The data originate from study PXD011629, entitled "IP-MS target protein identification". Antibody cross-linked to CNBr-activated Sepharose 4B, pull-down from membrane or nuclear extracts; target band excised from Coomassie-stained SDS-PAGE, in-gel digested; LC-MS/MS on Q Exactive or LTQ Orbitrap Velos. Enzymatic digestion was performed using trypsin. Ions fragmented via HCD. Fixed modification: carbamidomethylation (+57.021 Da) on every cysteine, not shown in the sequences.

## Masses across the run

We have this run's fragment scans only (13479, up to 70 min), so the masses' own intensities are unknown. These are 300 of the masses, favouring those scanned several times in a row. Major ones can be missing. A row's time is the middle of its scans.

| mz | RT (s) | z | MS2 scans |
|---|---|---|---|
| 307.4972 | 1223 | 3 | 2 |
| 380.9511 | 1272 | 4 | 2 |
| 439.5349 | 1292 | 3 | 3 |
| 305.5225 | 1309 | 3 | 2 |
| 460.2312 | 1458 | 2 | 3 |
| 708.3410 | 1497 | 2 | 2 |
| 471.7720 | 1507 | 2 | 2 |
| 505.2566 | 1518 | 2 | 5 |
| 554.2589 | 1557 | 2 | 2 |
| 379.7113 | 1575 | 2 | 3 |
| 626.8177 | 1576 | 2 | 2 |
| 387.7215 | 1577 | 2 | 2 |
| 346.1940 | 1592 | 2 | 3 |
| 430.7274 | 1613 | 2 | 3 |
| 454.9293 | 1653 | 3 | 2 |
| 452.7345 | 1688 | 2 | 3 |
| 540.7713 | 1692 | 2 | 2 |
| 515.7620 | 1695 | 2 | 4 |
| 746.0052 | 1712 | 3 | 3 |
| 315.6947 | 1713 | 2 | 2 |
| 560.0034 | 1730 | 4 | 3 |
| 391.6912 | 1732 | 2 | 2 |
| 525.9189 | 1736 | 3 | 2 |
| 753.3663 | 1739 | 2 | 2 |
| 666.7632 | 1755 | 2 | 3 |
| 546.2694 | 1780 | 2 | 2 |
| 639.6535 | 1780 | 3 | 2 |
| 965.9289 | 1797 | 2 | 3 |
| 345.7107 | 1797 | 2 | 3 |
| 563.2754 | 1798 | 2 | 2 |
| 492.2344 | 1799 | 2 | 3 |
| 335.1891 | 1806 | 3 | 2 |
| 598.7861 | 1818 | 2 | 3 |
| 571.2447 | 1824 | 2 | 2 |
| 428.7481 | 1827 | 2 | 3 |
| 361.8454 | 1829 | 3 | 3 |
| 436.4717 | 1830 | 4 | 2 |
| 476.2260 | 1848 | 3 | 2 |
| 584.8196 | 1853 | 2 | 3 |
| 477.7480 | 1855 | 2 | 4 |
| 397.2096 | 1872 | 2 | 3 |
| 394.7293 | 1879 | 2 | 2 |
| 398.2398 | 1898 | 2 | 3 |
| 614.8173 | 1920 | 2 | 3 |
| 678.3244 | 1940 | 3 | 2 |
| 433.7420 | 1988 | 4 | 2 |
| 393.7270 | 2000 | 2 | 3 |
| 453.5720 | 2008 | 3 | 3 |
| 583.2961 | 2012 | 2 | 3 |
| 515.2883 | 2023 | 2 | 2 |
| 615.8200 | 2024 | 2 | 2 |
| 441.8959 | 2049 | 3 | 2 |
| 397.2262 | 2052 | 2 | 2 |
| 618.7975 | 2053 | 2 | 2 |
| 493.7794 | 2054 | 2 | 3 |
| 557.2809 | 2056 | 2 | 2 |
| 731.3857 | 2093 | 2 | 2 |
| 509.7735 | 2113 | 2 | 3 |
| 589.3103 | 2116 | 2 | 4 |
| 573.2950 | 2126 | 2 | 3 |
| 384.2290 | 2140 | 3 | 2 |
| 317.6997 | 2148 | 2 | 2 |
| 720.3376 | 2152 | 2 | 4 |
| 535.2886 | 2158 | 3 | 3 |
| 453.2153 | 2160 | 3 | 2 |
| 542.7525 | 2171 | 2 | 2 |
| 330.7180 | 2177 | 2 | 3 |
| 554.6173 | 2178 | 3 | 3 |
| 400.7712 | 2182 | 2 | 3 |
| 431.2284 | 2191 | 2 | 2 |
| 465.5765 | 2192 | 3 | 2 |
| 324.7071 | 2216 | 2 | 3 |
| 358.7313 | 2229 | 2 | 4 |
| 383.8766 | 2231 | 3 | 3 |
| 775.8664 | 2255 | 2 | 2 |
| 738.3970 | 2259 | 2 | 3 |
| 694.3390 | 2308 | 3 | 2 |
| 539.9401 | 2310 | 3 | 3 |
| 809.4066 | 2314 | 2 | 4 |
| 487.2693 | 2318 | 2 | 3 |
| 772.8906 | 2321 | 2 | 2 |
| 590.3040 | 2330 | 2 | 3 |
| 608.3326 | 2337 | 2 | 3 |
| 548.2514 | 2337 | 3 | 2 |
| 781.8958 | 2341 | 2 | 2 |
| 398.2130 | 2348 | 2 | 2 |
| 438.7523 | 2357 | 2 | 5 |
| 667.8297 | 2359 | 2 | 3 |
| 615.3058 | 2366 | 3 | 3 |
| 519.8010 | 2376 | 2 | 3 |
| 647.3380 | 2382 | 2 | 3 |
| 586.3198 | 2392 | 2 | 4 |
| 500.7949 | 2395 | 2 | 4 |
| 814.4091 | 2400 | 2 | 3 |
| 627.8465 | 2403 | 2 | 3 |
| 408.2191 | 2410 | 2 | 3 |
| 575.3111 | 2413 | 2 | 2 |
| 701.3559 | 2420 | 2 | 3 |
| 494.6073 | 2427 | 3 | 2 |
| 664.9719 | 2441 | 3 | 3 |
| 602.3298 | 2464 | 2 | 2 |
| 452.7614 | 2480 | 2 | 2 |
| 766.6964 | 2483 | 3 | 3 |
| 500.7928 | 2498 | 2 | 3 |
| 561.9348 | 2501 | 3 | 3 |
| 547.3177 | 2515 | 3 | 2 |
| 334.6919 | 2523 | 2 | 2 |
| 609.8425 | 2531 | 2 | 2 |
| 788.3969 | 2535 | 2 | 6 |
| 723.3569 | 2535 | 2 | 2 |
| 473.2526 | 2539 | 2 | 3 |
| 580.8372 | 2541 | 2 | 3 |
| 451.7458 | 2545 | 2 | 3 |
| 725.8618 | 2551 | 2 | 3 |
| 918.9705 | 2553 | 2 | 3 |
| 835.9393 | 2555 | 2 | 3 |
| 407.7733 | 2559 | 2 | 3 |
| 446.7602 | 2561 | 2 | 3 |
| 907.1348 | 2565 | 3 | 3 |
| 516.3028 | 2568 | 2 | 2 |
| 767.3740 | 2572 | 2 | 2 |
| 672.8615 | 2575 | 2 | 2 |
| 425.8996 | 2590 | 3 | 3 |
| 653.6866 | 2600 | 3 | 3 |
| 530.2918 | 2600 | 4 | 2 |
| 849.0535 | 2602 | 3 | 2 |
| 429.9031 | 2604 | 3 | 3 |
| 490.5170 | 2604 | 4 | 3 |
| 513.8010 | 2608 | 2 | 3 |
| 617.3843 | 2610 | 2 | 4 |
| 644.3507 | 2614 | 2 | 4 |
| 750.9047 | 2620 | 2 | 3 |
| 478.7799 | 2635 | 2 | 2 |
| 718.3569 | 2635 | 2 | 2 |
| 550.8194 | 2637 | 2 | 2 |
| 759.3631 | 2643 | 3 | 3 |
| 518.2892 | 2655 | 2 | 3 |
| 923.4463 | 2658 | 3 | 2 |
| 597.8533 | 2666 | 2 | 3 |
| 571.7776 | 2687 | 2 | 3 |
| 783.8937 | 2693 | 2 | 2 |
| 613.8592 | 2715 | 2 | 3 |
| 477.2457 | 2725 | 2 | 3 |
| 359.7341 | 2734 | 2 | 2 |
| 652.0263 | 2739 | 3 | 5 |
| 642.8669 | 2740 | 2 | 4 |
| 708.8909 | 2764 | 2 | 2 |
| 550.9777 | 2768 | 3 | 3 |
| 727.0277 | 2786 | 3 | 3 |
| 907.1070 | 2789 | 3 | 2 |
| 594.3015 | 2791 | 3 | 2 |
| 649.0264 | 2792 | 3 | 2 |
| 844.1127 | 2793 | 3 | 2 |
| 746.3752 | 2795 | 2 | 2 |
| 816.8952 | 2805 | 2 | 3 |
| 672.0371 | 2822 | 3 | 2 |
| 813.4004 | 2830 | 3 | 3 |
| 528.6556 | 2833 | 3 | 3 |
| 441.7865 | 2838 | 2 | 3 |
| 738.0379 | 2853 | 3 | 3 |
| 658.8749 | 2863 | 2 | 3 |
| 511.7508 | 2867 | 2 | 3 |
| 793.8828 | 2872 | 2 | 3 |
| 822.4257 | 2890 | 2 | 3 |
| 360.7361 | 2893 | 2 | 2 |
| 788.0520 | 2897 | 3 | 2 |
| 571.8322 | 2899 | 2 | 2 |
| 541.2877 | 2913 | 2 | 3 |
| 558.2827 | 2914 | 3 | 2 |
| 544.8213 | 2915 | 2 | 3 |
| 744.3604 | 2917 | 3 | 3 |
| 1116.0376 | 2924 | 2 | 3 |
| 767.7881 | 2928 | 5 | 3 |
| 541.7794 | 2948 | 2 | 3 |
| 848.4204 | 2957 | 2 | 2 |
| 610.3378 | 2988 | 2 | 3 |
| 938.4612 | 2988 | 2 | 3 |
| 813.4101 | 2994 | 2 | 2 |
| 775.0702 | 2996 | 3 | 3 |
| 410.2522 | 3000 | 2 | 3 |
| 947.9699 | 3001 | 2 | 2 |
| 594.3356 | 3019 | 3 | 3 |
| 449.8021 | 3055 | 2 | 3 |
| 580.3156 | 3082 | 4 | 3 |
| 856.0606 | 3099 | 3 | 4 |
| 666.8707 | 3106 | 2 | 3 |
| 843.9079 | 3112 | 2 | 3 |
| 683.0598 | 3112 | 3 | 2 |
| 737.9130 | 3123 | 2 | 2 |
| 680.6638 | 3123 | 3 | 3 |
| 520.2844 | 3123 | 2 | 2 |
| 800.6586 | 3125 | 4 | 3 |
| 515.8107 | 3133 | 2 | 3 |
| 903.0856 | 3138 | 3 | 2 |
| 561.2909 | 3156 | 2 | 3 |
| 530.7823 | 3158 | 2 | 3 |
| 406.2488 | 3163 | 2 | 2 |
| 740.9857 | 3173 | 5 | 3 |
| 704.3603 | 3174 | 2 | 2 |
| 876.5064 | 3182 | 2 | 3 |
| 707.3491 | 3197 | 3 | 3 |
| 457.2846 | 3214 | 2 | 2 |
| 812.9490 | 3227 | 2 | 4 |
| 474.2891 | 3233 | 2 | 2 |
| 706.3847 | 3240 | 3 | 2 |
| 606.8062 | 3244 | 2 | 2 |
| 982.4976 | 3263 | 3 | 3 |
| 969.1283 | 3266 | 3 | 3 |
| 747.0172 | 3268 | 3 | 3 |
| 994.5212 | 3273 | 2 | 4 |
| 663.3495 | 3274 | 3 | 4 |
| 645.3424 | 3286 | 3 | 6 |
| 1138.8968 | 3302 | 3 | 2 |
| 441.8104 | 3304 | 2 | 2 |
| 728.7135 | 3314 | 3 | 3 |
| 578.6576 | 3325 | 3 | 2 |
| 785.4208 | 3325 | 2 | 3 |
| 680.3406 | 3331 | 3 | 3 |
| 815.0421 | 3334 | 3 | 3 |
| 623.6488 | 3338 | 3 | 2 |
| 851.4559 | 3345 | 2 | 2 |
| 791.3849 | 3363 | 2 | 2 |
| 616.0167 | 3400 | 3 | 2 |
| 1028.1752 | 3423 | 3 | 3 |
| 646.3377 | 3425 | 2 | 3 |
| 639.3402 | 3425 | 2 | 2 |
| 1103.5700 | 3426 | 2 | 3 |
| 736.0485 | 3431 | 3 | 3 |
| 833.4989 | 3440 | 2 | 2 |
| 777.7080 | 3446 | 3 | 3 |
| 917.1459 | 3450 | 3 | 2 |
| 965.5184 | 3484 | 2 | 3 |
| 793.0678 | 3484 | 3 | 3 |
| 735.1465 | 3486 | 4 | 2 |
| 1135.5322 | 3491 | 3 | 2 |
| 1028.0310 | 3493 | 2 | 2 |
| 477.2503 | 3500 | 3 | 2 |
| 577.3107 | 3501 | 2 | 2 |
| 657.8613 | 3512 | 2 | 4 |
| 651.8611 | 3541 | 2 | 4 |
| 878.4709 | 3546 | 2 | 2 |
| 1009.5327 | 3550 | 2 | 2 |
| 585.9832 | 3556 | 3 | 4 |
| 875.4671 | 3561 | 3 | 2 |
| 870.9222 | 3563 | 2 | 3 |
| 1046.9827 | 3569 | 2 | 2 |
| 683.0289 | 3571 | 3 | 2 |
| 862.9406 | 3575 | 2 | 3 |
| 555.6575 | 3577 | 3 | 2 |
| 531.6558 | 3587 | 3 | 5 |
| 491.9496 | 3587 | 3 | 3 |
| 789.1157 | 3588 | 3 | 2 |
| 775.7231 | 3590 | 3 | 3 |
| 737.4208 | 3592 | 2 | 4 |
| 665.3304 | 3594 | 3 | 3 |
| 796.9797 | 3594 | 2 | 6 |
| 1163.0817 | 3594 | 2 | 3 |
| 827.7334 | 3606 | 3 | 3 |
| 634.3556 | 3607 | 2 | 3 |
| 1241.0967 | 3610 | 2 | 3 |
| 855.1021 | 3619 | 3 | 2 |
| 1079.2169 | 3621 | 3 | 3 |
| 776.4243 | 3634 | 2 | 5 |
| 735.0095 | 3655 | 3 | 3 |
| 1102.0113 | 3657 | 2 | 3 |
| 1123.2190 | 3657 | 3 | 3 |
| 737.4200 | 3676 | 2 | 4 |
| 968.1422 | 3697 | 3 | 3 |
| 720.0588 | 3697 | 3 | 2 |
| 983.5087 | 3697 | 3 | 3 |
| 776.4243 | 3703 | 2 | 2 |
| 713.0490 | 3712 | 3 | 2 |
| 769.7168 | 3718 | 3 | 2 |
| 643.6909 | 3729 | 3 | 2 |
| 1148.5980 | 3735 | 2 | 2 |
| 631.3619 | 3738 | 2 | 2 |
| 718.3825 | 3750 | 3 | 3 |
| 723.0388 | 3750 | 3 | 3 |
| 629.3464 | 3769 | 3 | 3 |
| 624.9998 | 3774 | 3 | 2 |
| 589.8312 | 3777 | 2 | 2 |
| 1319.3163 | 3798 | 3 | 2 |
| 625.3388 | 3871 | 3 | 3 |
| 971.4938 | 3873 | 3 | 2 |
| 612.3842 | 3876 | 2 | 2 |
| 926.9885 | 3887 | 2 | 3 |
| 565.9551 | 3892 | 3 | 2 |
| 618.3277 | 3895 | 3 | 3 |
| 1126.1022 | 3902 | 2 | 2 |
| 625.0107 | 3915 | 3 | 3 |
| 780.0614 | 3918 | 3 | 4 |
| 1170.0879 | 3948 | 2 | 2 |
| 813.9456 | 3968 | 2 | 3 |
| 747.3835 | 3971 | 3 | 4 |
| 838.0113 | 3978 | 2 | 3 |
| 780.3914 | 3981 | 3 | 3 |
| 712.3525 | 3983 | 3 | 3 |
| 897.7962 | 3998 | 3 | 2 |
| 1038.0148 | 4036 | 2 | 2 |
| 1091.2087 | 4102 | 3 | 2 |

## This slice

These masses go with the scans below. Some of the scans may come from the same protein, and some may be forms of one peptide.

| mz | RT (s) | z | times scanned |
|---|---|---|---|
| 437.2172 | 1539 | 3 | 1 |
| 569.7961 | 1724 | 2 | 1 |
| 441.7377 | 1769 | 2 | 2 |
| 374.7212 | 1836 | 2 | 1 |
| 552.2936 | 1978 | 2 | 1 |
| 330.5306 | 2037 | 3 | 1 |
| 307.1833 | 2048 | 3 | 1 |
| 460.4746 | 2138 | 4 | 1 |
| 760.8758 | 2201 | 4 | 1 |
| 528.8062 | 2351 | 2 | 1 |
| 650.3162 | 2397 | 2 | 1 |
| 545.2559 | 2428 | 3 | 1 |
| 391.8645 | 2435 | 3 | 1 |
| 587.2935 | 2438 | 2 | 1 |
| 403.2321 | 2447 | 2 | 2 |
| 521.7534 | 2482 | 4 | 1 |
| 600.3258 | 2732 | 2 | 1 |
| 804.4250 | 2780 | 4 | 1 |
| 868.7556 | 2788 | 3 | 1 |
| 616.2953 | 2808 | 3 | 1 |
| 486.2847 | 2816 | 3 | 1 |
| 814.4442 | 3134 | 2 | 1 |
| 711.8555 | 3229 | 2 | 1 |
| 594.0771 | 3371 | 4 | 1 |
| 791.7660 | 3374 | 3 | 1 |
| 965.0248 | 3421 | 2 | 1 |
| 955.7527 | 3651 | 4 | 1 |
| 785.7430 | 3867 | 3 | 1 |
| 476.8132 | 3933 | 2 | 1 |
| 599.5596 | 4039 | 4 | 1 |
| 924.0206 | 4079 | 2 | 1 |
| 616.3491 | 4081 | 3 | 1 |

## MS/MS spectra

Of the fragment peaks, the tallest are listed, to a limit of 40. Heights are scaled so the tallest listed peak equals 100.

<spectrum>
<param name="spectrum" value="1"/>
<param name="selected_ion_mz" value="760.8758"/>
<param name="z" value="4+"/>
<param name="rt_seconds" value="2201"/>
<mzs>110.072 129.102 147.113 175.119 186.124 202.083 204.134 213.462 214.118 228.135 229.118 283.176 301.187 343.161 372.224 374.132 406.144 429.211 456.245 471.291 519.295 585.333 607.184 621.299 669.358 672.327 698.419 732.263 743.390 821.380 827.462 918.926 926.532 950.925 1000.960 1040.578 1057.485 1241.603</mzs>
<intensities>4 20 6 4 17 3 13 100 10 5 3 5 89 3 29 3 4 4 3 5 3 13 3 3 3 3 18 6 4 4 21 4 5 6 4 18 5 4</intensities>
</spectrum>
Likeliest peptide: none found

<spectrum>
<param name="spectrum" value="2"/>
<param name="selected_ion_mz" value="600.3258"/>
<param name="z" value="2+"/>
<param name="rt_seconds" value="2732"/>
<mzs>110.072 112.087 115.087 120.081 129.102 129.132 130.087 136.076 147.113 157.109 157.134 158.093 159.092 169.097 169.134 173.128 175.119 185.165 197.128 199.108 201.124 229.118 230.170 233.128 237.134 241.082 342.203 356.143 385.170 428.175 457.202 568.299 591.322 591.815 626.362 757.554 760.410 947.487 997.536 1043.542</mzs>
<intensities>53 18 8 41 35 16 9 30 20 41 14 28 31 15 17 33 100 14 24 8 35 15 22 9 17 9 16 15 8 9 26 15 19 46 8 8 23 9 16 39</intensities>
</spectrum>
Likeliest peptide: RPWGAWLSAR (fairly high)
Protein: GTPase IMAP family member 1 (GIMAP1, Q8WWP7, Homo sapiens)
Fragment annotation:
R-NH3 immonium: 112.087
y1-H2O: 157.109
y1-NH3: 158.093
W immonium: 159.092
y1: 175.119
b2-NH3: 237.134
b5: 568.299
precursor-H2O++: 591.322
precursor-NH3++: 591.815
y7: 760.410
y9: 1043.542

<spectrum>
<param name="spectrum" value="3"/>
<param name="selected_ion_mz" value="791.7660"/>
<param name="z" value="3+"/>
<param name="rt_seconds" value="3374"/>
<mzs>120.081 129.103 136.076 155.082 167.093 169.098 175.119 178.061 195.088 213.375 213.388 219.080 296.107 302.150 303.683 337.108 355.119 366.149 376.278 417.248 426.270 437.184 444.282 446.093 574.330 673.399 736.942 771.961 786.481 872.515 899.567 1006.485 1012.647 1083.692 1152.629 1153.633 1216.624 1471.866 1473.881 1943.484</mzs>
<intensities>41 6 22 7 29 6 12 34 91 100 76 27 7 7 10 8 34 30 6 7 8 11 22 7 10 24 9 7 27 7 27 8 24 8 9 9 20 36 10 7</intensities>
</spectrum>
Likeliest peptide: GHCYLLSAPGPHALLLVTQLGR (high)
Protein: GTPase IMAP family member 1 (GIMAP1, Q8WWP7, Homo sapiens)
Fragment annotation:
Y immonium: 136.076
int(PG): 155.082
a2: 167.093
int(AP): 169.098
y1: 175.119
b3++: 178.061
b2: 195.088
b3-H2O: 337.108
b3: 355.119
int(CYL): 437.184
y5: 574.330
y6: 673.399
y15++: 771.961
y7: 786.481
y8: 899.567
y9: 1012.647
y10: 1083.692
y14: 1471.866
Probably co-isolated: M(ox)AFPLLDM(ox)VDLER (2+), giving b2 219.080, b3 366.149, y3 417.248, y8 1006.485, y10 1216.624

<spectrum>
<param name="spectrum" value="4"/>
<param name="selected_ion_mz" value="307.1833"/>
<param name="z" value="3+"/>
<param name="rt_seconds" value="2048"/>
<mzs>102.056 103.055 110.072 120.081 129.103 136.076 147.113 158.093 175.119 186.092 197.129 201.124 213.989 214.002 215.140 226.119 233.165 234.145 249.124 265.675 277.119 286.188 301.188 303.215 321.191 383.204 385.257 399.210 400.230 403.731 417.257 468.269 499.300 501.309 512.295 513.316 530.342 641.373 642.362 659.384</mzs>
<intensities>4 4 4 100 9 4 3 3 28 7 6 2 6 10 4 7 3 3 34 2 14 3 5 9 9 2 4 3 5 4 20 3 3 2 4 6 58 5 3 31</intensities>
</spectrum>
Likeliest peptide: IFELNKR (fairly high); IFRIENK (very low)
Different peptides fit this precursor.
Fragment annotation under the best match:
E immonium: 102.056
F immonium: 120.081
y1-NH3: 158.093
y1: 175.119
a2: 233.165
int(FE-CO): 249.124
y4++: 265.675
int(FE): 277.119
y2-NH3: 286.188
y2: 303.215
y5-H2O++: 321.191
y3-NH3: 400.230
y6++: 403.731
y3: 417.257
y4-NH3: 513.316
y4: 530.342
y5-H2O: 641.373
y5-NH3: 642.362
y5: 659.384

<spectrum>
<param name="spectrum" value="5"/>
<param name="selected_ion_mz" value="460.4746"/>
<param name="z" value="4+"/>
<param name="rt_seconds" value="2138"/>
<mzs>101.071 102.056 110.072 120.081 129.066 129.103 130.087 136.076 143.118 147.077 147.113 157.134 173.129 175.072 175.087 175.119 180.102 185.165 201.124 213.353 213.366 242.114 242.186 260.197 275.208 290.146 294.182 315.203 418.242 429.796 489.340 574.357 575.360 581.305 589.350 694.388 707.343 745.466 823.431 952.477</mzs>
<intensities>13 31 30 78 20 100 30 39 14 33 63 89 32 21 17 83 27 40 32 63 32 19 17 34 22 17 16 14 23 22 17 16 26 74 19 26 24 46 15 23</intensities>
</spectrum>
Likeliest peptide: AIM(ox)AHM(ox)TVEEIYKDR (high)
Protein: Flotillin-1 (FLOT1, O75955, Homo sapiens)
Fragment annotation:
E immonium: 102.056
H immonium: 110.072
Y immonium: 136.076
a2: 157.134
y1: 175.119
y2: 290.146
y3: 418.242
y4: 581.305
y5: 694.388
y6: 823.431
y7: 952.477

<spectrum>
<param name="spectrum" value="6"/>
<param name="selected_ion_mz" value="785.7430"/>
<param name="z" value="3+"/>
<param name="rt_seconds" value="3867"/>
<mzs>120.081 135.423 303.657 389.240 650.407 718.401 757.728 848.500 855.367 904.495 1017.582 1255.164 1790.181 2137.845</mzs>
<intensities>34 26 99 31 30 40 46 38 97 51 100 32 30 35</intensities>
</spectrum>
Likeliest peptide: LHDM(ox)VDQLEQILSVSELLEK (fairly high)
Protein: NBAS subunit of NRZ tethering complex (NBAS, A2RRP1, Homo sapiens)
Fragment annotation:
y3: 389.240
y6: 718.401
b7: 855.367
y8: 904.495
y9: 1017.582

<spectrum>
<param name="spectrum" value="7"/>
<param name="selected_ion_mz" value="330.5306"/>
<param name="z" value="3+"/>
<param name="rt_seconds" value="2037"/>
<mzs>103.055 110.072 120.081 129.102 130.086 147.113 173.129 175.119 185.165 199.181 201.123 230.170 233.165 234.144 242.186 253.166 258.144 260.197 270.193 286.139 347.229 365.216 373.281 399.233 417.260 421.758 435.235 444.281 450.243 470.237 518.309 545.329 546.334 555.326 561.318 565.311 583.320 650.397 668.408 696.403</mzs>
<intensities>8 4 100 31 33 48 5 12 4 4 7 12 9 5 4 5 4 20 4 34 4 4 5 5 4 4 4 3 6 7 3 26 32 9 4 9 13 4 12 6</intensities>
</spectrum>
Likeliest peptide: FIREPSLK (high)
Protein: Alpha-1,3/1,6-mannosyltransferase ALG2 (ALG2, Q9H553, Homo sapiens)
Fragment annotation:
F immonium: 120.081
y1-H2O: 129.102
y1-NH3: 130.086
y1: 147.113
int(SL-CO): 173.129
int(SL): 201.123
a2: 233.165
y2-H2O: 242.186
y2: 260.197
int(IR): 270.193
y3: 347.229
y6++: 365.216
int(IRE): 399.233
b3: 417.260
y7++: 421.758
y4: 444.281
int(REPS): 470.237

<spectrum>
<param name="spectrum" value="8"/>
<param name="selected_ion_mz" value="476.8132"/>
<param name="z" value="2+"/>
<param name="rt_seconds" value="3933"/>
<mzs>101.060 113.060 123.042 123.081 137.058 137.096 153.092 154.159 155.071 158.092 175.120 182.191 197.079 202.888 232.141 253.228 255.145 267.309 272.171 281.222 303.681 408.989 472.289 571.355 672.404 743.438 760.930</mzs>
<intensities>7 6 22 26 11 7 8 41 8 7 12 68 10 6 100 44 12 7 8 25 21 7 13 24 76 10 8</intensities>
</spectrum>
Likeliest peptide: not identified

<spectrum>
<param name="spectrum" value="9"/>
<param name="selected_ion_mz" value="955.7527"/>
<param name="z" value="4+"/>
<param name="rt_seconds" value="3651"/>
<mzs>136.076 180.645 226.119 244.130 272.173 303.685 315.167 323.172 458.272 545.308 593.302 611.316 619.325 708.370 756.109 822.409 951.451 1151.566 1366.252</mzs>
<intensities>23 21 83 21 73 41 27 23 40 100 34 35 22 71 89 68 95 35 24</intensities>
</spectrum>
Likeliest peptide: ATAAPAGAPPQPQDLEFTKLPNGLVIASLENYSPVSR (fairly high)
Protein: Cytochrome b-c1 complex subunit 2, mitochondrial (UQCRC2, P22695, Homo sapiens)
Fragment annotation:
Y immonium: 136.076
b3-H2O: 226.119
b3: 244.130
b4: 315.167
int(PPQ): 323.172
y4: 458.272
y5: 545.308
b8-H2O: 593.302
b8: 611.316
b9: 708.370
y7: 822.409
y8: 951.451
y10: 1151.566

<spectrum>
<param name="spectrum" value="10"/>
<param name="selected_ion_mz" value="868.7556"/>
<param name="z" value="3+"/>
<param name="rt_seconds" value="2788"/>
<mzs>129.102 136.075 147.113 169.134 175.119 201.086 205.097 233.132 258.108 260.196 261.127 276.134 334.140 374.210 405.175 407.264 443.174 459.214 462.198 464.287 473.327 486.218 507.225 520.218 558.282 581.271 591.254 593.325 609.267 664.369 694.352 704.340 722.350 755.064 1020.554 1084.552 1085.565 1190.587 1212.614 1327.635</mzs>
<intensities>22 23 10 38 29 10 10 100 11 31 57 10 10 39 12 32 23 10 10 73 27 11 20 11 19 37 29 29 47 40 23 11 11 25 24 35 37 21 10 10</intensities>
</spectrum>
Likeliest peptide: unassigned

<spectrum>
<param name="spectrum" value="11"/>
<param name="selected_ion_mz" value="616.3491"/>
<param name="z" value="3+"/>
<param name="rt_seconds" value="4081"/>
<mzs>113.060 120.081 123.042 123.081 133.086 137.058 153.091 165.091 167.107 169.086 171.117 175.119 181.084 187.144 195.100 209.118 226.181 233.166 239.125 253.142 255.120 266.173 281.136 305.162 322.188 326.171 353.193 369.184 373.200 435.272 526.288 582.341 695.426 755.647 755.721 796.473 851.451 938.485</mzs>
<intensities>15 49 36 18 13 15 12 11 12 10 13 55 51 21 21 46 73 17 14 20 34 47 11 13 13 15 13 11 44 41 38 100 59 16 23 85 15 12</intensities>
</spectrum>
Likeliest peptide: VPTVEPLDSLTLFLFR (high)
Protein: Intercellular adhesion molecule 2 (ICAM2, P13598, Homo sapiens)
Fragment annotation:
F immonium: 120.081
y1: 175.119
y2-NH3: 305.162
y2: 322.188
int(VEP): 326.171
y3: 435.272
b5: 526.288
y4: 582.341
y5: 695.426
y6: 796.473
b8: 851.451
b9: 938.485

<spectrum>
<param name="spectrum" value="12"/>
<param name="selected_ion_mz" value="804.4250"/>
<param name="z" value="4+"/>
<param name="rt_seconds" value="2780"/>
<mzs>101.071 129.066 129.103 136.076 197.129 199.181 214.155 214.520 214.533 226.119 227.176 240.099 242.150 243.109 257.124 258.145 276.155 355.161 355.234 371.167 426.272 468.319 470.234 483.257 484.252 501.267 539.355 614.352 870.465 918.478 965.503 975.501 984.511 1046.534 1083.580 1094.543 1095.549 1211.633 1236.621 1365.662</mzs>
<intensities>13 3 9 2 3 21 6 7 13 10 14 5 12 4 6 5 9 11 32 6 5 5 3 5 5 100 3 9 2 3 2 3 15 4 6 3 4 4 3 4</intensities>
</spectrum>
Likeliest peptide: LLQIAGISPHGNALGASM(ox)QQQVNQQIPQEK (fairly high)
Protein: ATP-dependent clpX-like chaperone, mitochondrial (CLPX, O76031, Homo sapiens)
Fragment annotation:
Q immonium: 101.071
int(AG): 129.066
y1-H2O: 129.103
a2: 199.181
int(LQ-CO): 214.155
int(PQ): 226.119
b2: 227.176
int(LQ): 242.150
int(NQ): 243.109
int(QQ): 257.124
y2-H2O: 258.145
y2: 276.155
int(PQE): 355.161
b3: 355.234
int(NQQ): 371.167
int(LQIA): 426.272
b4: 468.319
int(QQVN): 470.234
y4-H2O: 483.257
int(QQQV): 484.252
y4: 501.267
b5: 539.355
y5: 614.352
y7: 870.465
y8: 984.511
y9: 1083.580
y10: 1211.633
y26-NH3++: 1365.662

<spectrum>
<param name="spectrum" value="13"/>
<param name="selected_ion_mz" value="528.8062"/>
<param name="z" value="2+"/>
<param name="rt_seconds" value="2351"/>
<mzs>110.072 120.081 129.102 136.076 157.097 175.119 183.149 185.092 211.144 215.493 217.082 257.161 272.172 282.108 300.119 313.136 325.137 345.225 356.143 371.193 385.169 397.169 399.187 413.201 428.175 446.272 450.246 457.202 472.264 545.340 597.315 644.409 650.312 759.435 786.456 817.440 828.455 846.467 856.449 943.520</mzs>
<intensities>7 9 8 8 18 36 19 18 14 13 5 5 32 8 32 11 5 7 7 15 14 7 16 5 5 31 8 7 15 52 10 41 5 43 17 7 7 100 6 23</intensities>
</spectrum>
Likeliest peptide: LPSDVVTAVR (high)
Protein: Ornithine aminotransferase, mitochondrial (OAT, P04181, Homo sapiens)
Fragment annotation:
int(PS-CO): 157.097
y1: 175.119
a2: 183.149
int(PS): 185.092
b2: 211.144
y2-NH3: 257.161
int(PSD-H2O): 282.108
int(PSD): 300.119
y3: 345.225
int(PSDV): 399.187
b4: 413.201
y4: 446.272
y9++: 472.264
y5: 545.340
y6: 644.409
y7: 759.435
y8-H2O: 828.455
y8: 846.467
y9: 943.520

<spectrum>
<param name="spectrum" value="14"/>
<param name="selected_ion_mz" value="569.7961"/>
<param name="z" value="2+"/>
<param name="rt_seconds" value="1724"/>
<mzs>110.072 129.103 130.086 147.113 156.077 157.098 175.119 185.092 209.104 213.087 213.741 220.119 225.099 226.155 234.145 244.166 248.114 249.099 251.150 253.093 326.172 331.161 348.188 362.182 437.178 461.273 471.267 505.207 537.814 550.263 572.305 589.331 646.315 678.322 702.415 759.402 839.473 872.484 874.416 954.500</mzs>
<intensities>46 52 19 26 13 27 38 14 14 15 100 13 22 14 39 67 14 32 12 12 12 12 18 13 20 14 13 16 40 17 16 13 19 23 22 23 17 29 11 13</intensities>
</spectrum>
Likeliest peptide: SPDHIQLNSK (high)
Protein: Ras-related protein Rab-43 (RAB43, Q86YS6, Homo sapiens)
Fragment annotation:
H immonium: 110.072
y1-H2O: 129.103
y1-NH3: 130.086
y1: 147.113
a2: 157.098
b2: 185.092
y2: 234.145
y3-NH3: 331.161
y3: 348.188
b4: 437.178
y4: 461.273
b5: 550.263
y5-NH3: 572.305
y5: 589.331
b6: 678.322
y6: 702.415
y7: 839.473
y8: 954.500

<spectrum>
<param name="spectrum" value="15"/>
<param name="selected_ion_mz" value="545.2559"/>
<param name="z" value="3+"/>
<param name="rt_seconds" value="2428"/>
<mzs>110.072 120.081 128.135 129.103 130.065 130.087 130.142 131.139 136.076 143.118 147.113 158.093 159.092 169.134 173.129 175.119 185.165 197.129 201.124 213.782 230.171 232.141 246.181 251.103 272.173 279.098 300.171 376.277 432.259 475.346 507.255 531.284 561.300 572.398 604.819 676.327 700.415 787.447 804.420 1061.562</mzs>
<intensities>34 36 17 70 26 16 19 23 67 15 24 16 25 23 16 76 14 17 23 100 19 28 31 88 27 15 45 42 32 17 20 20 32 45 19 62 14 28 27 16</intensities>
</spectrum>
Likeliest peptide: DYM(ox)FSGLKDETVGR (high)
Protein: Protein XRP2 (RP2, O75695, Homo sapiens)
Fragment annotation:
F immonium: 120.081
Y immonium: 136.076
y1-NH3: 158.093
int(TV-CO): 173.129
y1: 175.119
int(TV): 201.124
y2: 232.141
a2: 251.103
b2: 279.098
y4: 432.259
y10++: 531.284
y5: 561.300
y11++: 604.819
y6: 676.327
y7: 804.420
y10: 1061.562

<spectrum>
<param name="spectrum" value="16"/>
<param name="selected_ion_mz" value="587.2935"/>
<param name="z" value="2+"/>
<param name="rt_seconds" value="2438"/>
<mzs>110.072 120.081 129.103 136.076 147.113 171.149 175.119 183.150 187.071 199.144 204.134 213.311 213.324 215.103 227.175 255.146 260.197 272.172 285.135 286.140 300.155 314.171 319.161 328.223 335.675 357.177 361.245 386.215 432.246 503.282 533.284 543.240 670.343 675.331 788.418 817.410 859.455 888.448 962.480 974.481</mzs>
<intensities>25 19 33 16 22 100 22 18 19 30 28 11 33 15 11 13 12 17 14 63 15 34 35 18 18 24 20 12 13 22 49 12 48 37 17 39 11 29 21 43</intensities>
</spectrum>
Likeliest peptide: ADVAFHFNPR (high)
Protein: Galectin-8 (LGALS8, O00214, Homo sapiens)
Fragment annotation:
H immonium: 110.072
F immonium: 120.081
y1: 175.119
b2: 187.071
y2-NH3: 255.146
y2: 272.172
b3: 286.140
y5++: 335.675
b4: 357.177
y3: 386.215
y4: 533.284
y5: 670.343
y6: 817.410
y7: 888.448
Probably co-isolated: VVDALGNAIDGK (2+), giving y1 147.113, b2 199.144, y2 204.134, b3 314.171, y3 319.161, y4 432.246, y5 503.282

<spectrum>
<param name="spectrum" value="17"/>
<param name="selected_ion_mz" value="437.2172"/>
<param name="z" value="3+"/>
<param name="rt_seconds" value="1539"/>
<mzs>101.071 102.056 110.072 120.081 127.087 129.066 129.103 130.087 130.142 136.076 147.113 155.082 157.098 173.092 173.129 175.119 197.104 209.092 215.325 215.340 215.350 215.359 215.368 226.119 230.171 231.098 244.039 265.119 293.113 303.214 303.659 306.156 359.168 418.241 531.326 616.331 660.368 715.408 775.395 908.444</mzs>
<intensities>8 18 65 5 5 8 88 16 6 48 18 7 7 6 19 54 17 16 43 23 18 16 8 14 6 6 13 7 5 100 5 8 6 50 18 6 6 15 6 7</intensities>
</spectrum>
Likeliest peptide: no peptide assigned

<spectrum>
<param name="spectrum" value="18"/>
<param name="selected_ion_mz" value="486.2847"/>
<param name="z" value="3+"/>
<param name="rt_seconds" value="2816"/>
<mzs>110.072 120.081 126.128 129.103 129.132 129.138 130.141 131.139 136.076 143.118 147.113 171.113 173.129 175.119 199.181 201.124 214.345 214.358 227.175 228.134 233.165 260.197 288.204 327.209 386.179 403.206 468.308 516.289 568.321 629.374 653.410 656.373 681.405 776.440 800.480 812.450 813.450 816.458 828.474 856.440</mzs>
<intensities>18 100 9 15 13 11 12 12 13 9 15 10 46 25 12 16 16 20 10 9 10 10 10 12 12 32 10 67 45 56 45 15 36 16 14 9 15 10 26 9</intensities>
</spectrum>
Likeliest peptide: LSRPNIFILNNR (high)
Protein: Mitofusin-2 (MFN2, O95140, Homo sapiens)
Fragment annotation:
F immonium: 120.081
a2: 173.129
y1: 175.119
int(IL-CO): 199.181
b2: 201.124
int(IL): 227.175
int(NI): 228.134
y3-NH3: 386.179
y3: 403.206
y4: 516.289
b5: 568.321
y5: 629.374
a6: 653.410
b6: 681.405
y6: 776.440
a7: 800.480
b7: 828.474

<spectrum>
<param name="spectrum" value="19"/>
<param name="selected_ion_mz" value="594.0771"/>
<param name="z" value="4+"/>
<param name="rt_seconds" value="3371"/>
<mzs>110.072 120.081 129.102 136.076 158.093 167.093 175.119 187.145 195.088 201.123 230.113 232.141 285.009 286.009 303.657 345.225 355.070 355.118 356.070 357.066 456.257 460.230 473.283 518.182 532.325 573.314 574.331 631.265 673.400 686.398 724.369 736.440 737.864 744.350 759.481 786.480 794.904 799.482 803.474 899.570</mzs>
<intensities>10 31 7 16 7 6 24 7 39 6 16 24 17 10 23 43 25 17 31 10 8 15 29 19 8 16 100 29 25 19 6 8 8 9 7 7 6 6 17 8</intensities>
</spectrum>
The same neutral mass as scan 3, at another charge and at about the same time. Shared peaks include that scan's b2, b3, y1, y5, y6, y7 and y8.
Likeliest peptide: GHCYLLSAPGPHALLLVTQLGR (high)
Protein: GTPase IMAP family member 1 (GIMAP1, Q8WWP7, Homo sapiens)
Fragment annotation:
H immonium: 110.072
Y immonium: 136.076
y1-NH3: 158.093
a2: 167.093
y1: 175.119
b2: 195.088
int(LS): 201.123
int(TQ): 230.113
y2: 232.141
y3: 345.225
b3: 355.118
y4-NH3: 456.257
int(PGPHA): 460.230
y4: 473.283
b4: 518.182
int(PHALL): 532.325
int(PGPHAL): 573.314
y5: 574.331
b5: 631.265
y6: 673.400
y14++: 736.440
b14++: 737.864
b6: 744.350
y7: 786.480
y8: 899.570

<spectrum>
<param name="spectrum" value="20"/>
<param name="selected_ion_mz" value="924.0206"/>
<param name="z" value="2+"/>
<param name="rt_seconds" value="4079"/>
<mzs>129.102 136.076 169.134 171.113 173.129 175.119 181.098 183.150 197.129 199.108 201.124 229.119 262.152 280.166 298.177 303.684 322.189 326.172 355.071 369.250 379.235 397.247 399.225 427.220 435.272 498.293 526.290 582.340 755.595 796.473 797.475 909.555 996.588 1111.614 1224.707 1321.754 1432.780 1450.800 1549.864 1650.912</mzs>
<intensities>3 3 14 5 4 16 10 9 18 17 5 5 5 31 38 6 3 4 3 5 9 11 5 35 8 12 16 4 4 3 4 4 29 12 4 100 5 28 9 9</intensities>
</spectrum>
Same neutral mass as scan 11, in a different charge state and at about the same time. Shared peaks include that scan's b5, y1, y2, y3, y4 and y6.
Likeliest peptide: VPTVEPLDSLTLFLFR (high)
Protein: Intercellular adhesion molecule 2 (ICAM2, P13598, Homo sapiens)
Fragment annotation:
a2: 169.134
int(PT-CO): 171.113
int(TV-CO): 173.129
y1: 175.119
int(PT-H2O): 181.098
b2: 197.129
int(PT): 199.108
int(TV): 201.124
int(VE): 229.119
b3-H2O: 280.166
b3: 298.177
y2: 322.189
int(VEP): 326.172
a4: 369.250
b4-H2O: 379.235
b4: 397.247
int(PTVE): 427.220
y3: 435.272
a5: 498.293
b5: 526.290
y4: 582.340
y6: 796.473
y7: 909.555
y8: 996.588
y9: 1111.614
y10: 1224.707
y11: 1321.754
y12-H2O: 1432.780
y12: 1450.800
y13: 1549.864
y14: 1650.912

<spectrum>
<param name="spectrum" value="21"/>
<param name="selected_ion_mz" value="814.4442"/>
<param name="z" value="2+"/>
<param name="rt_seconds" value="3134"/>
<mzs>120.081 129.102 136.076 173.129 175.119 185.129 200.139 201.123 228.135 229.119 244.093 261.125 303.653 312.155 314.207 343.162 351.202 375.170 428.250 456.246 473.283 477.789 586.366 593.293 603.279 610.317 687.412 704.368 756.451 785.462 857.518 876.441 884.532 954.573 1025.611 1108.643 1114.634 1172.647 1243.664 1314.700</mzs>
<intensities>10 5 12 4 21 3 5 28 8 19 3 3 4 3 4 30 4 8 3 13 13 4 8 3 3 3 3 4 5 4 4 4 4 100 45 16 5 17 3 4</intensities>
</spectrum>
Likeliest peptide: DLNLM(ox)APGLTIQAVR (high)
Protein: Erlin-1 (ERLIN1, O75477, Homo sapiens)
Fragment annotation:
y1: 175.119
int(LN-CO): 200.139
a2: 201.123
int(LN): 228.135
b2: 229.119
int(LM(ox)): 261.125
b3: 343.162
int(NLM(ox)): 375.170
a4: 428.250
b4: 456.246
y4: 473.283
y9++: 477.789
y5: 586.366
b5: 603.279
b6-CH4SO: 610.317
y6: 687.412
y8: 857.518
y9: 954.573
y10: 1025.611
y11-CH4SO: 1108.643
y11: 1172.647

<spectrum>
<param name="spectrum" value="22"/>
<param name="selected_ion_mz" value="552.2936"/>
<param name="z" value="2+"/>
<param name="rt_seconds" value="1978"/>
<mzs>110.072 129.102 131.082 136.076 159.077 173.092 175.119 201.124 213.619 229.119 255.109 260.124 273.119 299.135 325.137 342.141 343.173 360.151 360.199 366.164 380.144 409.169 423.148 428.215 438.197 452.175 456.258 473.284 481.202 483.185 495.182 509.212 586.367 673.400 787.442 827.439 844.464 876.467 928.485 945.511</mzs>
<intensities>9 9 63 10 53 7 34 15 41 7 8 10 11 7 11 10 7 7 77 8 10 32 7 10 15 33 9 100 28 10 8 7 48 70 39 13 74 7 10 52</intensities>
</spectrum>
Likeliest peptide: SATGNSILGQR (high)
Protein: GTPase IMAP family member 1 (GIMAP1, Q8WWP7, Homo sapiens)
Fragment annotation:
a2: 131.082
b2: 159.077
int(AT): 173.092
y1: 175.119
int(SI): 201.124
int(TGN-H2O): 255.109
b3: 260.124
int(TGN): 273.119
b4-H2O: 299.135
y3-NH3: 343.173
int(TGNS): 360.151
y3: 360.199
y4-NH3: 456.258
y4: 473.284
y5: 586.367
y6: 673.400
y7: 787.442
y8-NH3: 827.439
y8: 844.464
y9-NH3: 928.485
y9: 945.511

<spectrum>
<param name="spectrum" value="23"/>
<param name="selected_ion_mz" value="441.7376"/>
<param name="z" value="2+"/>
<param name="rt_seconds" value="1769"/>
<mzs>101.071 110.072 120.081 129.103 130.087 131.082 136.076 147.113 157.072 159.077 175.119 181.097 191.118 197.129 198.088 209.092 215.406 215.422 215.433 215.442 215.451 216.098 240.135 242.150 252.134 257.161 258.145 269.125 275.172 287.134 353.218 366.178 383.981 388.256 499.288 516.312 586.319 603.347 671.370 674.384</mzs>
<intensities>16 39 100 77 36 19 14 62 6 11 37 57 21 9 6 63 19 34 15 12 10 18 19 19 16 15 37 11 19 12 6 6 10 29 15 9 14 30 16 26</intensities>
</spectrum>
Likeliest peptide: (pyro)-QPASQLQK (high)
Protein: MICOS complex subunit MIC60 (IMMT, Q16891, Homo sapiens)
Fragment annotation:
Q immonium: 101.071
y1-H2O: 129.103
y1-NH3: 130.087
int(AS-CO): 131.082
y1: 147.113
int(AS): 159.077
a2: 181.097
int(SQ-H2O): 198.088
b2: 209.092
int(SQ): 216.098
int(QL): 242.150
a3: 252.134
y2-H2O: 257.161
y2-NH3: 258.145
int(ASQ-H2O): 269.125
y2: 275.172
int(ASQ): 287.134
y3: 388.256
y4-NH3: 499.288
y4: 516.312
y5-NH3: 586.319
y5: 603.347
y6: 674.384

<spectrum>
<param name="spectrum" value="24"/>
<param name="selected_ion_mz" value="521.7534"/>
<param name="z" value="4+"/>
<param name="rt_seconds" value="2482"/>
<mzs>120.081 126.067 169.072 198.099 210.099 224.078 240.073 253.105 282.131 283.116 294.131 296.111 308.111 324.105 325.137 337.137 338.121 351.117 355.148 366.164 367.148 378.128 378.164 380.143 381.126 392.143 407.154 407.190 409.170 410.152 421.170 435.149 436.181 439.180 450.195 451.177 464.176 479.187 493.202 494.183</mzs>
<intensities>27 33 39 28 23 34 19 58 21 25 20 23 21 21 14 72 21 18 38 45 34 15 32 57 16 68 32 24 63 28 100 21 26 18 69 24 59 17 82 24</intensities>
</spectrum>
Likeliest peptide: LSNTQGVVSAFSTM(ox)M(ox)SVHR (low)
Protein: ATP synthase peripheral stalk subunit OSCP, mitochondrial (ATP5PO, P48047, Homo sapiens), if the peptide is right
Fragment annotation:
F immonium: 120.081

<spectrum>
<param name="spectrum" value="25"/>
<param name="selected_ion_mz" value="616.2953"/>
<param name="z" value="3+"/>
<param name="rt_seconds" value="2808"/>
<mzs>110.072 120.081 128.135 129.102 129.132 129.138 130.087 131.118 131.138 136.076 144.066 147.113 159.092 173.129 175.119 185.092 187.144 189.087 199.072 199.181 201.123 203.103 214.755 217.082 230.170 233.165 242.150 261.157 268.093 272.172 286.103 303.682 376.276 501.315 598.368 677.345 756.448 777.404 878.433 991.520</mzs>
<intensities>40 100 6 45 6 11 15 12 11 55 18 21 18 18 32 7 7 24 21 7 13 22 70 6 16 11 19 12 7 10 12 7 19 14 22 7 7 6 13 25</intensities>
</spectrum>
Likeliest peptide: DTSLFSDEFKVETSNK (fairly high)
Protein: Disintegrin and metalloproteinase domain-containing protein 10 (ADAM10, O14672, Homo sapiens)
Fragment annotation:
F immonium: 120.081
y1-H2O: 129.102
y1-NH3: 130.087
y1: 147.113
a2: 189.087
b2-H2O: 199.072
b2: 217.082
y2: 261.157
b3-H2O: 286.103
y6: 677.345

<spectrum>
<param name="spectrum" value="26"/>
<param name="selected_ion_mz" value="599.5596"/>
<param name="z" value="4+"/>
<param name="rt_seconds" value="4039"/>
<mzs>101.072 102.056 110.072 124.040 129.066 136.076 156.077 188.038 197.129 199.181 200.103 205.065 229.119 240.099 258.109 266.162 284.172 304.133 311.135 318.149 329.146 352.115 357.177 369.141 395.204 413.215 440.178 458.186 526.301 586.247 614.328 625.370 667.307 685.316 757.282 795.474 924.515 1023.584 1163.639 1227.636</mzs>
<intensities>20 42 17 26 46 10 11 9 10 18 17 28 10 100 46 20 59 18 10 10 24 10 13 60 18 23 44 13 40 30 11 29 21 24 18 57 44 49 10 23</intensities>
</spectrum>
Likeliest peptide: EQEAQVEQLLGM(ox)VEGLVLEHK (high)
Protein: GTPase IMAP family member 1 (GIMAP1, Q8WWP7, Homo sapiens)
Fragment annotation:
Q immonium: 101.072
a1: 102.056
H immonium: 110.072
int(AQ): 200.103
int(GM(ox)): 205.065
int(VE): 229.119
b2-H2O: 240.099
b2: 258.109
y2-H2O: 266.162
y2: 284.172
int(GM(ox)V): 304.133
int(QEA-H2O): 311.135
int(LGM(ox)): 318.149
int(QEA): 329.146
int(QVE): 357.177
b3-H2O: 369.141
y3-H2O: 395.204
y3: 413.215
b4-H2O: 440.178
b4: 458.186
y4: 526.301
b5: 586.247
y11++: 614.328
y5: 625.370
b6-H2O: 667.307
b6: 685.316
y7: 795.474
y8: 924.515
y9: 1023.584
y11-CH4SO: 1163.639
y11: 1227.636

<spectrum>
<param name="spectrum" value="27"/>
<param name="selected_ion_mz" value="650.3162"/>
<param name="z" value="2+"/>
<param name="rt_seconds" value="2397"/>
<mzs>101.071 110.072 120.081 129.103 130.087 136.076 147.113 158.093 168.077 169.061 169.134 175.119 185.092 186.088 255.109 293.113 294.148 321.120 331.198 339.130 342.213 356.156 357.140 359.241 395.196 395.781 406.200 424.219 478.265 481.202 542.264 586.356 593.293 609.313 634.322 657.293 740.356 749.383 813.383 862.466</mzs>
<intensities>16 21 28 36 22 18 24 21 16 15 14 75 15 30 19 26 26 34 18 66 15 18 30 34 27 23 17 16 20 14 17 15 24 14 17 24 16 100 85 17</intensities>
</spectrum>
Likeliest peptide: QGSTIGVDFTM(ox)K (high)
Protein: Ras-related protein Rab-43 (RAB43, Q86YS6, Homo sapiens)
Fragment annotation:
a1: 101.071
F immonium: 120.081
y1-H2O: 129.103
y1-NH3: 130.087
y1: 147.113
a2: 158.093
b2-H2O: 168.077
b2-NH3: 169.061
b2: 186.088
b3-H2O: 255.109
y2: 294.148
y3-CH4SO: 331.198
b4-H2O: 356.156
b4-NH3: 357.140
y3: 395.196
y4-CH4SO: 478.265
y4: 542.264
y5-CH4SO: 593.293
y5: 657.293
b8-H2O: 740.356
y7-CH4SO: 749.383
y7: 813.383
y8-CH4SO: 862.466

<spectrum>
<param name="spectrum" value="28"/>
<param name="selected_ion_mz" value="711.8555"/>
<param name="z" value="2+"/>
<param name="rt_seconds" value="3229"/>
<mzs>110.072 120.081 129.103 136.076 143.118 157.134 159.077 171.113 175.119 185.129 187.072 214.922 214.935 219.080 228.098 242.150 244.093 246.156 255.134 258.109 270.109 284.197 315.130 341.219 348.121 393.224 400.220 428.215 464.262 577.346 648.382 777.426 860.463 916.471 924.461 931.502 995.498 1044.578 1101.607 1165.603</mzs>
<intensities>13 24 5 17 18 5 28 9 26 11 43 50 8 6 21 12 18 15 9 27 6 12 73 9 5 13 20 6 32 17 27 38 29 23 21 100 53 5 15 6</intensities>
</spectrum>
Likeliest peptide: DAAGIAM(ox)EAIAFAR (high)
Protein: Signal recognition particle receptor subunit alpha (SRPRA, P08240, Homo sapiens)
Fragment annotation:
F immonium: 120.081
int(GI-CO): 143.118
int(IA-CO): 157.134
a2: 159.077
int(GI): 171.113
y1: 175.119
int(IA): 185.129
b2: 187.072
int(AM(ox)): 219.080
int(AGI): 242.150
y2: 246.156
b3: 258.109
b4: 315.130
int(AM(ox)E): 348.121
y3: 393.224
a5: 400.220
b5: 428.215
y4: 464.262
y5: 577.346
y6: 648.382
y7: 777.426
y8-CH4SO: 860.463
y8: 924.461
y9-CH4SO: 931.502
y9: 995.498
y10-CH4SO: 1044.578
y11-CH4SO: 1101.607
y11: 1165.603

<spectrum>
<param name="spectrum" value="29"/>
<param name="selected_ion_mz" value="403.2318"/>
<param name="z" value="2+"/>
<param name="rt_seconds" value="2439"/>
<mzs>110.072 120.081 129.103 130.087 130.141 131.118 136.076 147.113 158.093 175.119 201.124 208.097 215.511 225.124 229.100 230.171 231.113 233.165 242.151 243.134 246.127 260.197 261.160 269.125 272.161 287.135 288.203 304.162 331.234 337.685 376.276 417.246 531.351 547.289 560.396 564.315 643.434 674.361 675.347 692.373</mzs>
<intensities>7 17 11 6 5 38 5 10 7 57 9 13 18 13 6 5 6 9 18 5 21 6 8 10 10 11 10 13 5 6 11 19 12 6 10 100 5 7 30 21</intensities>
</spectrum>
Likeliest peptide: LAGFELR (medium); GIAFIER (very low)
Different peptides fit this precursor.
Protein: Mixed lineage kinase domain-like protein (MLKL, Q8NB16, Homo sapiens), if the peptide is right
Fragment annotation under the best match:
F immonium: 120.081
y1-NH3: 158.093
y1: 175.119
int(EL-H2O): 225.124
b3: 242.151
int(EL): 243.134
y2: 288.203
y6-H2O++: 337.685
y3: 417.246
y4-NH3: 547.289
y4: 564.315
y6-H2O: 674.361
y6-NH3: 675.347
y6: 692.373

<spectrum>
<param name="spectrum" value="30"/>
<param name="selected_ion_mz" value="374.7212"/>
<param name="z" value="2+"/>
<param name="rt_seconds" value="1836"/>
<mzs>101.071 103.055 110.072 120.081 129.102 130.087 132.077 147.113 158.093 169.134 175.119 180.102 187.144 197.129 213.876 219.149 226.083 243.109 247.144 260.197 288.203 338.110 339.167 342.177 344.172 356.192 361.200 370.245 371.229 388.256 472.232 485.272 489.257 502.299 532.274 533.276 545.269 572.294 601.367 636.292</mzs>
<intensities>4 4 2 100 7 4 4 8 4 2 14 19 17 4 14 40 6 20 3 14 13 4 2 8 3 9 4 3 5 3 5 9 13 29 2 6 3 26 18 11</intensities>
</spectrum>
Likeliest peptide: unknown

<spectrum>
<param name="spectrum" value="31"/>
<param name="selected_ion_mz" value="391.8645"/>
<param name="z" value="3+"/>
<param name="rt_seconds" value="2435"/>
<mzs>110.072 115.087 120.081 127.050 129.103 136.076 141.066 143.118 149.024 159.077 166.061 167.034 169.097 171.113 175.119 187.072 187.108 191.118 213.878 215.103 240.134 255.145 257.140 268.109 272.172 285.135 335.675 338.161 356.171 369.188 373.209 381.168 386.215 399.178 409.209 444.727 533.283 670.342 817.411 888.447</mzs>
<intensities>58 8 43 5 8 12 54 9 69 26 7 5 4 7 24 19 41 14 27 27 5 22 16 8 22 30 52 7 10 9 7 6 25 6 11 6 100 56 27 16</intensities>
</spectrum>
Same neutral mass as scan 16, at another charge and at about the same time. Recurring here: that scan's y1, y2, y3, y4, y5, y5++, y6 and y7.
Likeliest peptide: ADVAFHFNPR (high)
Protein: Galectin-8 (LGALS8, O00214, Homo sapiens)
Fragment annotation:
H immonium: 110.072
F immonium: 120.081
int(VA-CO): 143.118
a2: 159.077
int(VA): 171.113
y1: 175.119
b2: 187.072
int(DV-CO): 187.108
int(DV): 215.103
y2-NH3: 255.145
int(FH-CO): 257.140
y2: 272.172
int(FH): 285.135
y5++: 335.675
int(AFH): 356.171
y3-NH3: 369.188
y3: 386.215
int(HFN): 399.178
y6++: 409.209
y7++: 444.727
y4: 533.283
y5: 670.342
y6: 817.411
y7: 888.447

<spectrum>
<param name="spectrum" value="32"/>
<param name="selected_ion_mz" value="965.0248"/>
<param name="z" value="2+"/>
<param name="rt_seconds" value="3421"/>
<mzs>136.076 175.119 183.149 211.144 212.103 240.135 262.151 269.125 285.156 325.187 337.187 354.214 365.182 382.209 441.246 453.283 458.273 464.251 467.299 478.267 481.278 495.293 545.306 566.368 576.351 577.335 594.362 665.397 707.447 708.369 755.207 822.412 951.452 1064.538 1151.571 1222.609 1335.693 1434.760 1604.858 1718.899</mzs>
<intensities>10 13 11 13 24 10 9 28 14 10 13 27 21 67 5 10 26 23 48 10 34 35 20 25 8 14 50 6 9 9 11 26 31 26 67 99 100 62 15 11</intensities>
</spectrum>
Relative to scan 9, the neutral mass is about 1890.95 Da lighter. Shared peaks include that scan's y4, y5, y7, y8 and y10.
Likeliest peptide: LPNGLVIASLENYSPVSR (high)
Protein: Cytochrome b-c1 complex subunit 2, mitochondrial (UQCRC2, P22695, Homo sapiens)
Fragment annotation:
Y immonium: 136.076
y1: 175.119
a2: 183.149
b2: 211.144
int(PN): 212.103
y2: 262.151
int(PNG): 269.125
int(NGL): 285.156
b3: 325.187
a4: 354.214
b4-NH3: 365.182
b4: 382.209
y4-NH3: 441.246
y4: 458.273
a5: 467.299
b5-NH3: 478.267
int(PNGLV): 481.278
b5: 495.293
y5: 545.306
a6: 566.368
b6-H2O: 576.351
b6-NH3: 577.335
b6: 594.362
b7: 707.447
y6: 708.369
y7: 822.412
y8: 951.452
y9: 1064.538
y10: 1151.571
y11: 1222.609
y12: 1335.693
y13: 1434.760
y15: 1604.858
y16: 1718.899

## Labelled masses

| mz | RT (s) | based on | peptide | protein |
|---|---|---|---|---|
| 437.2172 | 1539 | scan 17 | not assigned | - |
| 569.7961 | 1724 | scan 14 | SPDHIQLNSK | RAB43 |
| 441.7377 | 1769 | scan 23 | (pyro)-QPASQLQK | IMMT |
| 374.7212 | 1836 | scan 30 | not assigned | - |
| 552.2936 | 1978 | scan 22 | SATGNSILGQR | GIMAP1 |
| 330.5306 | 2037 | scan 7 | FIREPSLK | ALG2 |
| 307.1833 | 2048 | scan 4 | IFELNKR | - |
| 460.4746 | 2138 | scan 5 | AIM(ox)AHM(ox)TVEEIYKDR | FLOT1 |
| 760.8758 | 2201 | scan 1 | not assigned | - |
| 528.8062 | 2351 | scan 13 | LPSDVVTAVR | OAT |
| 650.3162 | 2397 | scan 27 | QGSTIGVDFTM(ox)K | RAB43 |
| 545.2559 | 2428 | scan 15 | DYM(ox)FSGLKDETVGR | RP2 |
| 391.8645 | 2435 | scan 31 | ADVAFHFNPR | LGALS8 |
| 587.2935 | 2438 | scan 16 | ADVAFHFNPR | LGALS8 |
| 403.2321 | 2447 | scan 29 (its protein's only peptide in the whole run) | LAGFELR (uncertain) | MLKL, if the peptide is right (rests on one peptide) |
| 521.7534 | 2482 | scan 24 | LSNTQGVVSAFSTM(ox)M(ox)SVHR (uncertain) | ATP5PO, if the peptide is right |
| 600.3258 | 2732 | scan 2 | RPWGAWLSAR | GIMAP1 |
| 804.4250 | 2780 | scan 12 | LLQIAGISPHGNALGASM(ox)QQQVNQQIPQEK | CLPX |
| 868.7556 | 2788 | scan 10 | not assigned | - |
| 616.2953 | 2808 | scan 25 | DTSLFSDEFKVETSNK | ADAM10 |
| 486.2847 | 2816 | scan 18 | LSRPNIFILNNR | MFN2 |
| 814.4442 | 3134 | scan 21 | DLNLM(ox)APGLTIQAVR | ERLIN1 |
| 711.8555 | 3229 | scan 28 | DAAGIAM(ox)EAIAFAR | SRPRA |
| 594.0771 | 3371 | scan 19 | GHCYLLSAPGPHALLLVTQLGR | GIMAP1 |
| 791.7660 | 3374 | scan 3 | GHCYLLSAPGPHALLLVTQLGR | GIMAP1 |
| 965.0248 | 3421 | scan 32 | LPNGLVIASLENYSPVSR | UQCRC2 |
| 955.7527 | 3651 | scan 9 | ATAAPAGAPPQPQDLEFTKLPNGLVIASLENYSPVSR | UQCRC2 |
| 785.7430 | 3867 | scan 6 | LHDM(ox)VDQLEQILSVSELLEK | NBAS |
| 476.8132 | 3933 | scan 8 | not assigned | - |
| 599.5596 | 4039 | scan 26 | EQEAQVEQLLGM(ox)VEGLVLEHK | GIMAP1 |
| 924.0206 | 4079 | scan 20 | VPTVEPLDSLTLFLFR | ICAM2 |
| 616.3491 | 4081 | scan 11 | VPTVEPLDSLTLFLFR | ICAM2 |

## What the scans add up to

- Scans 2, 3, 19, 22 and 26: 4 peptides of GTPase IMAP family member 1 (GIMAP1, Q8WWP7, Homo sapiens). These scans cover residues 41-51, 102-123, 196-216 and 254-263 of its 306 residues.
- Scans 9 and 32: 2 peptides of Cytochrome b-c1 complex subunit 2, mitochondrial (UQCRC2, P22695, Homo sapiens). These scans cover residues 24-60 of its 453 residues.
- Scans 14 and 27: 2 peptides of Ras-related protein Rab-43 (RAB43, Q86YS6, Homo sapiens). These scans cover residues 47-58 and 193-202 of its 212 residues.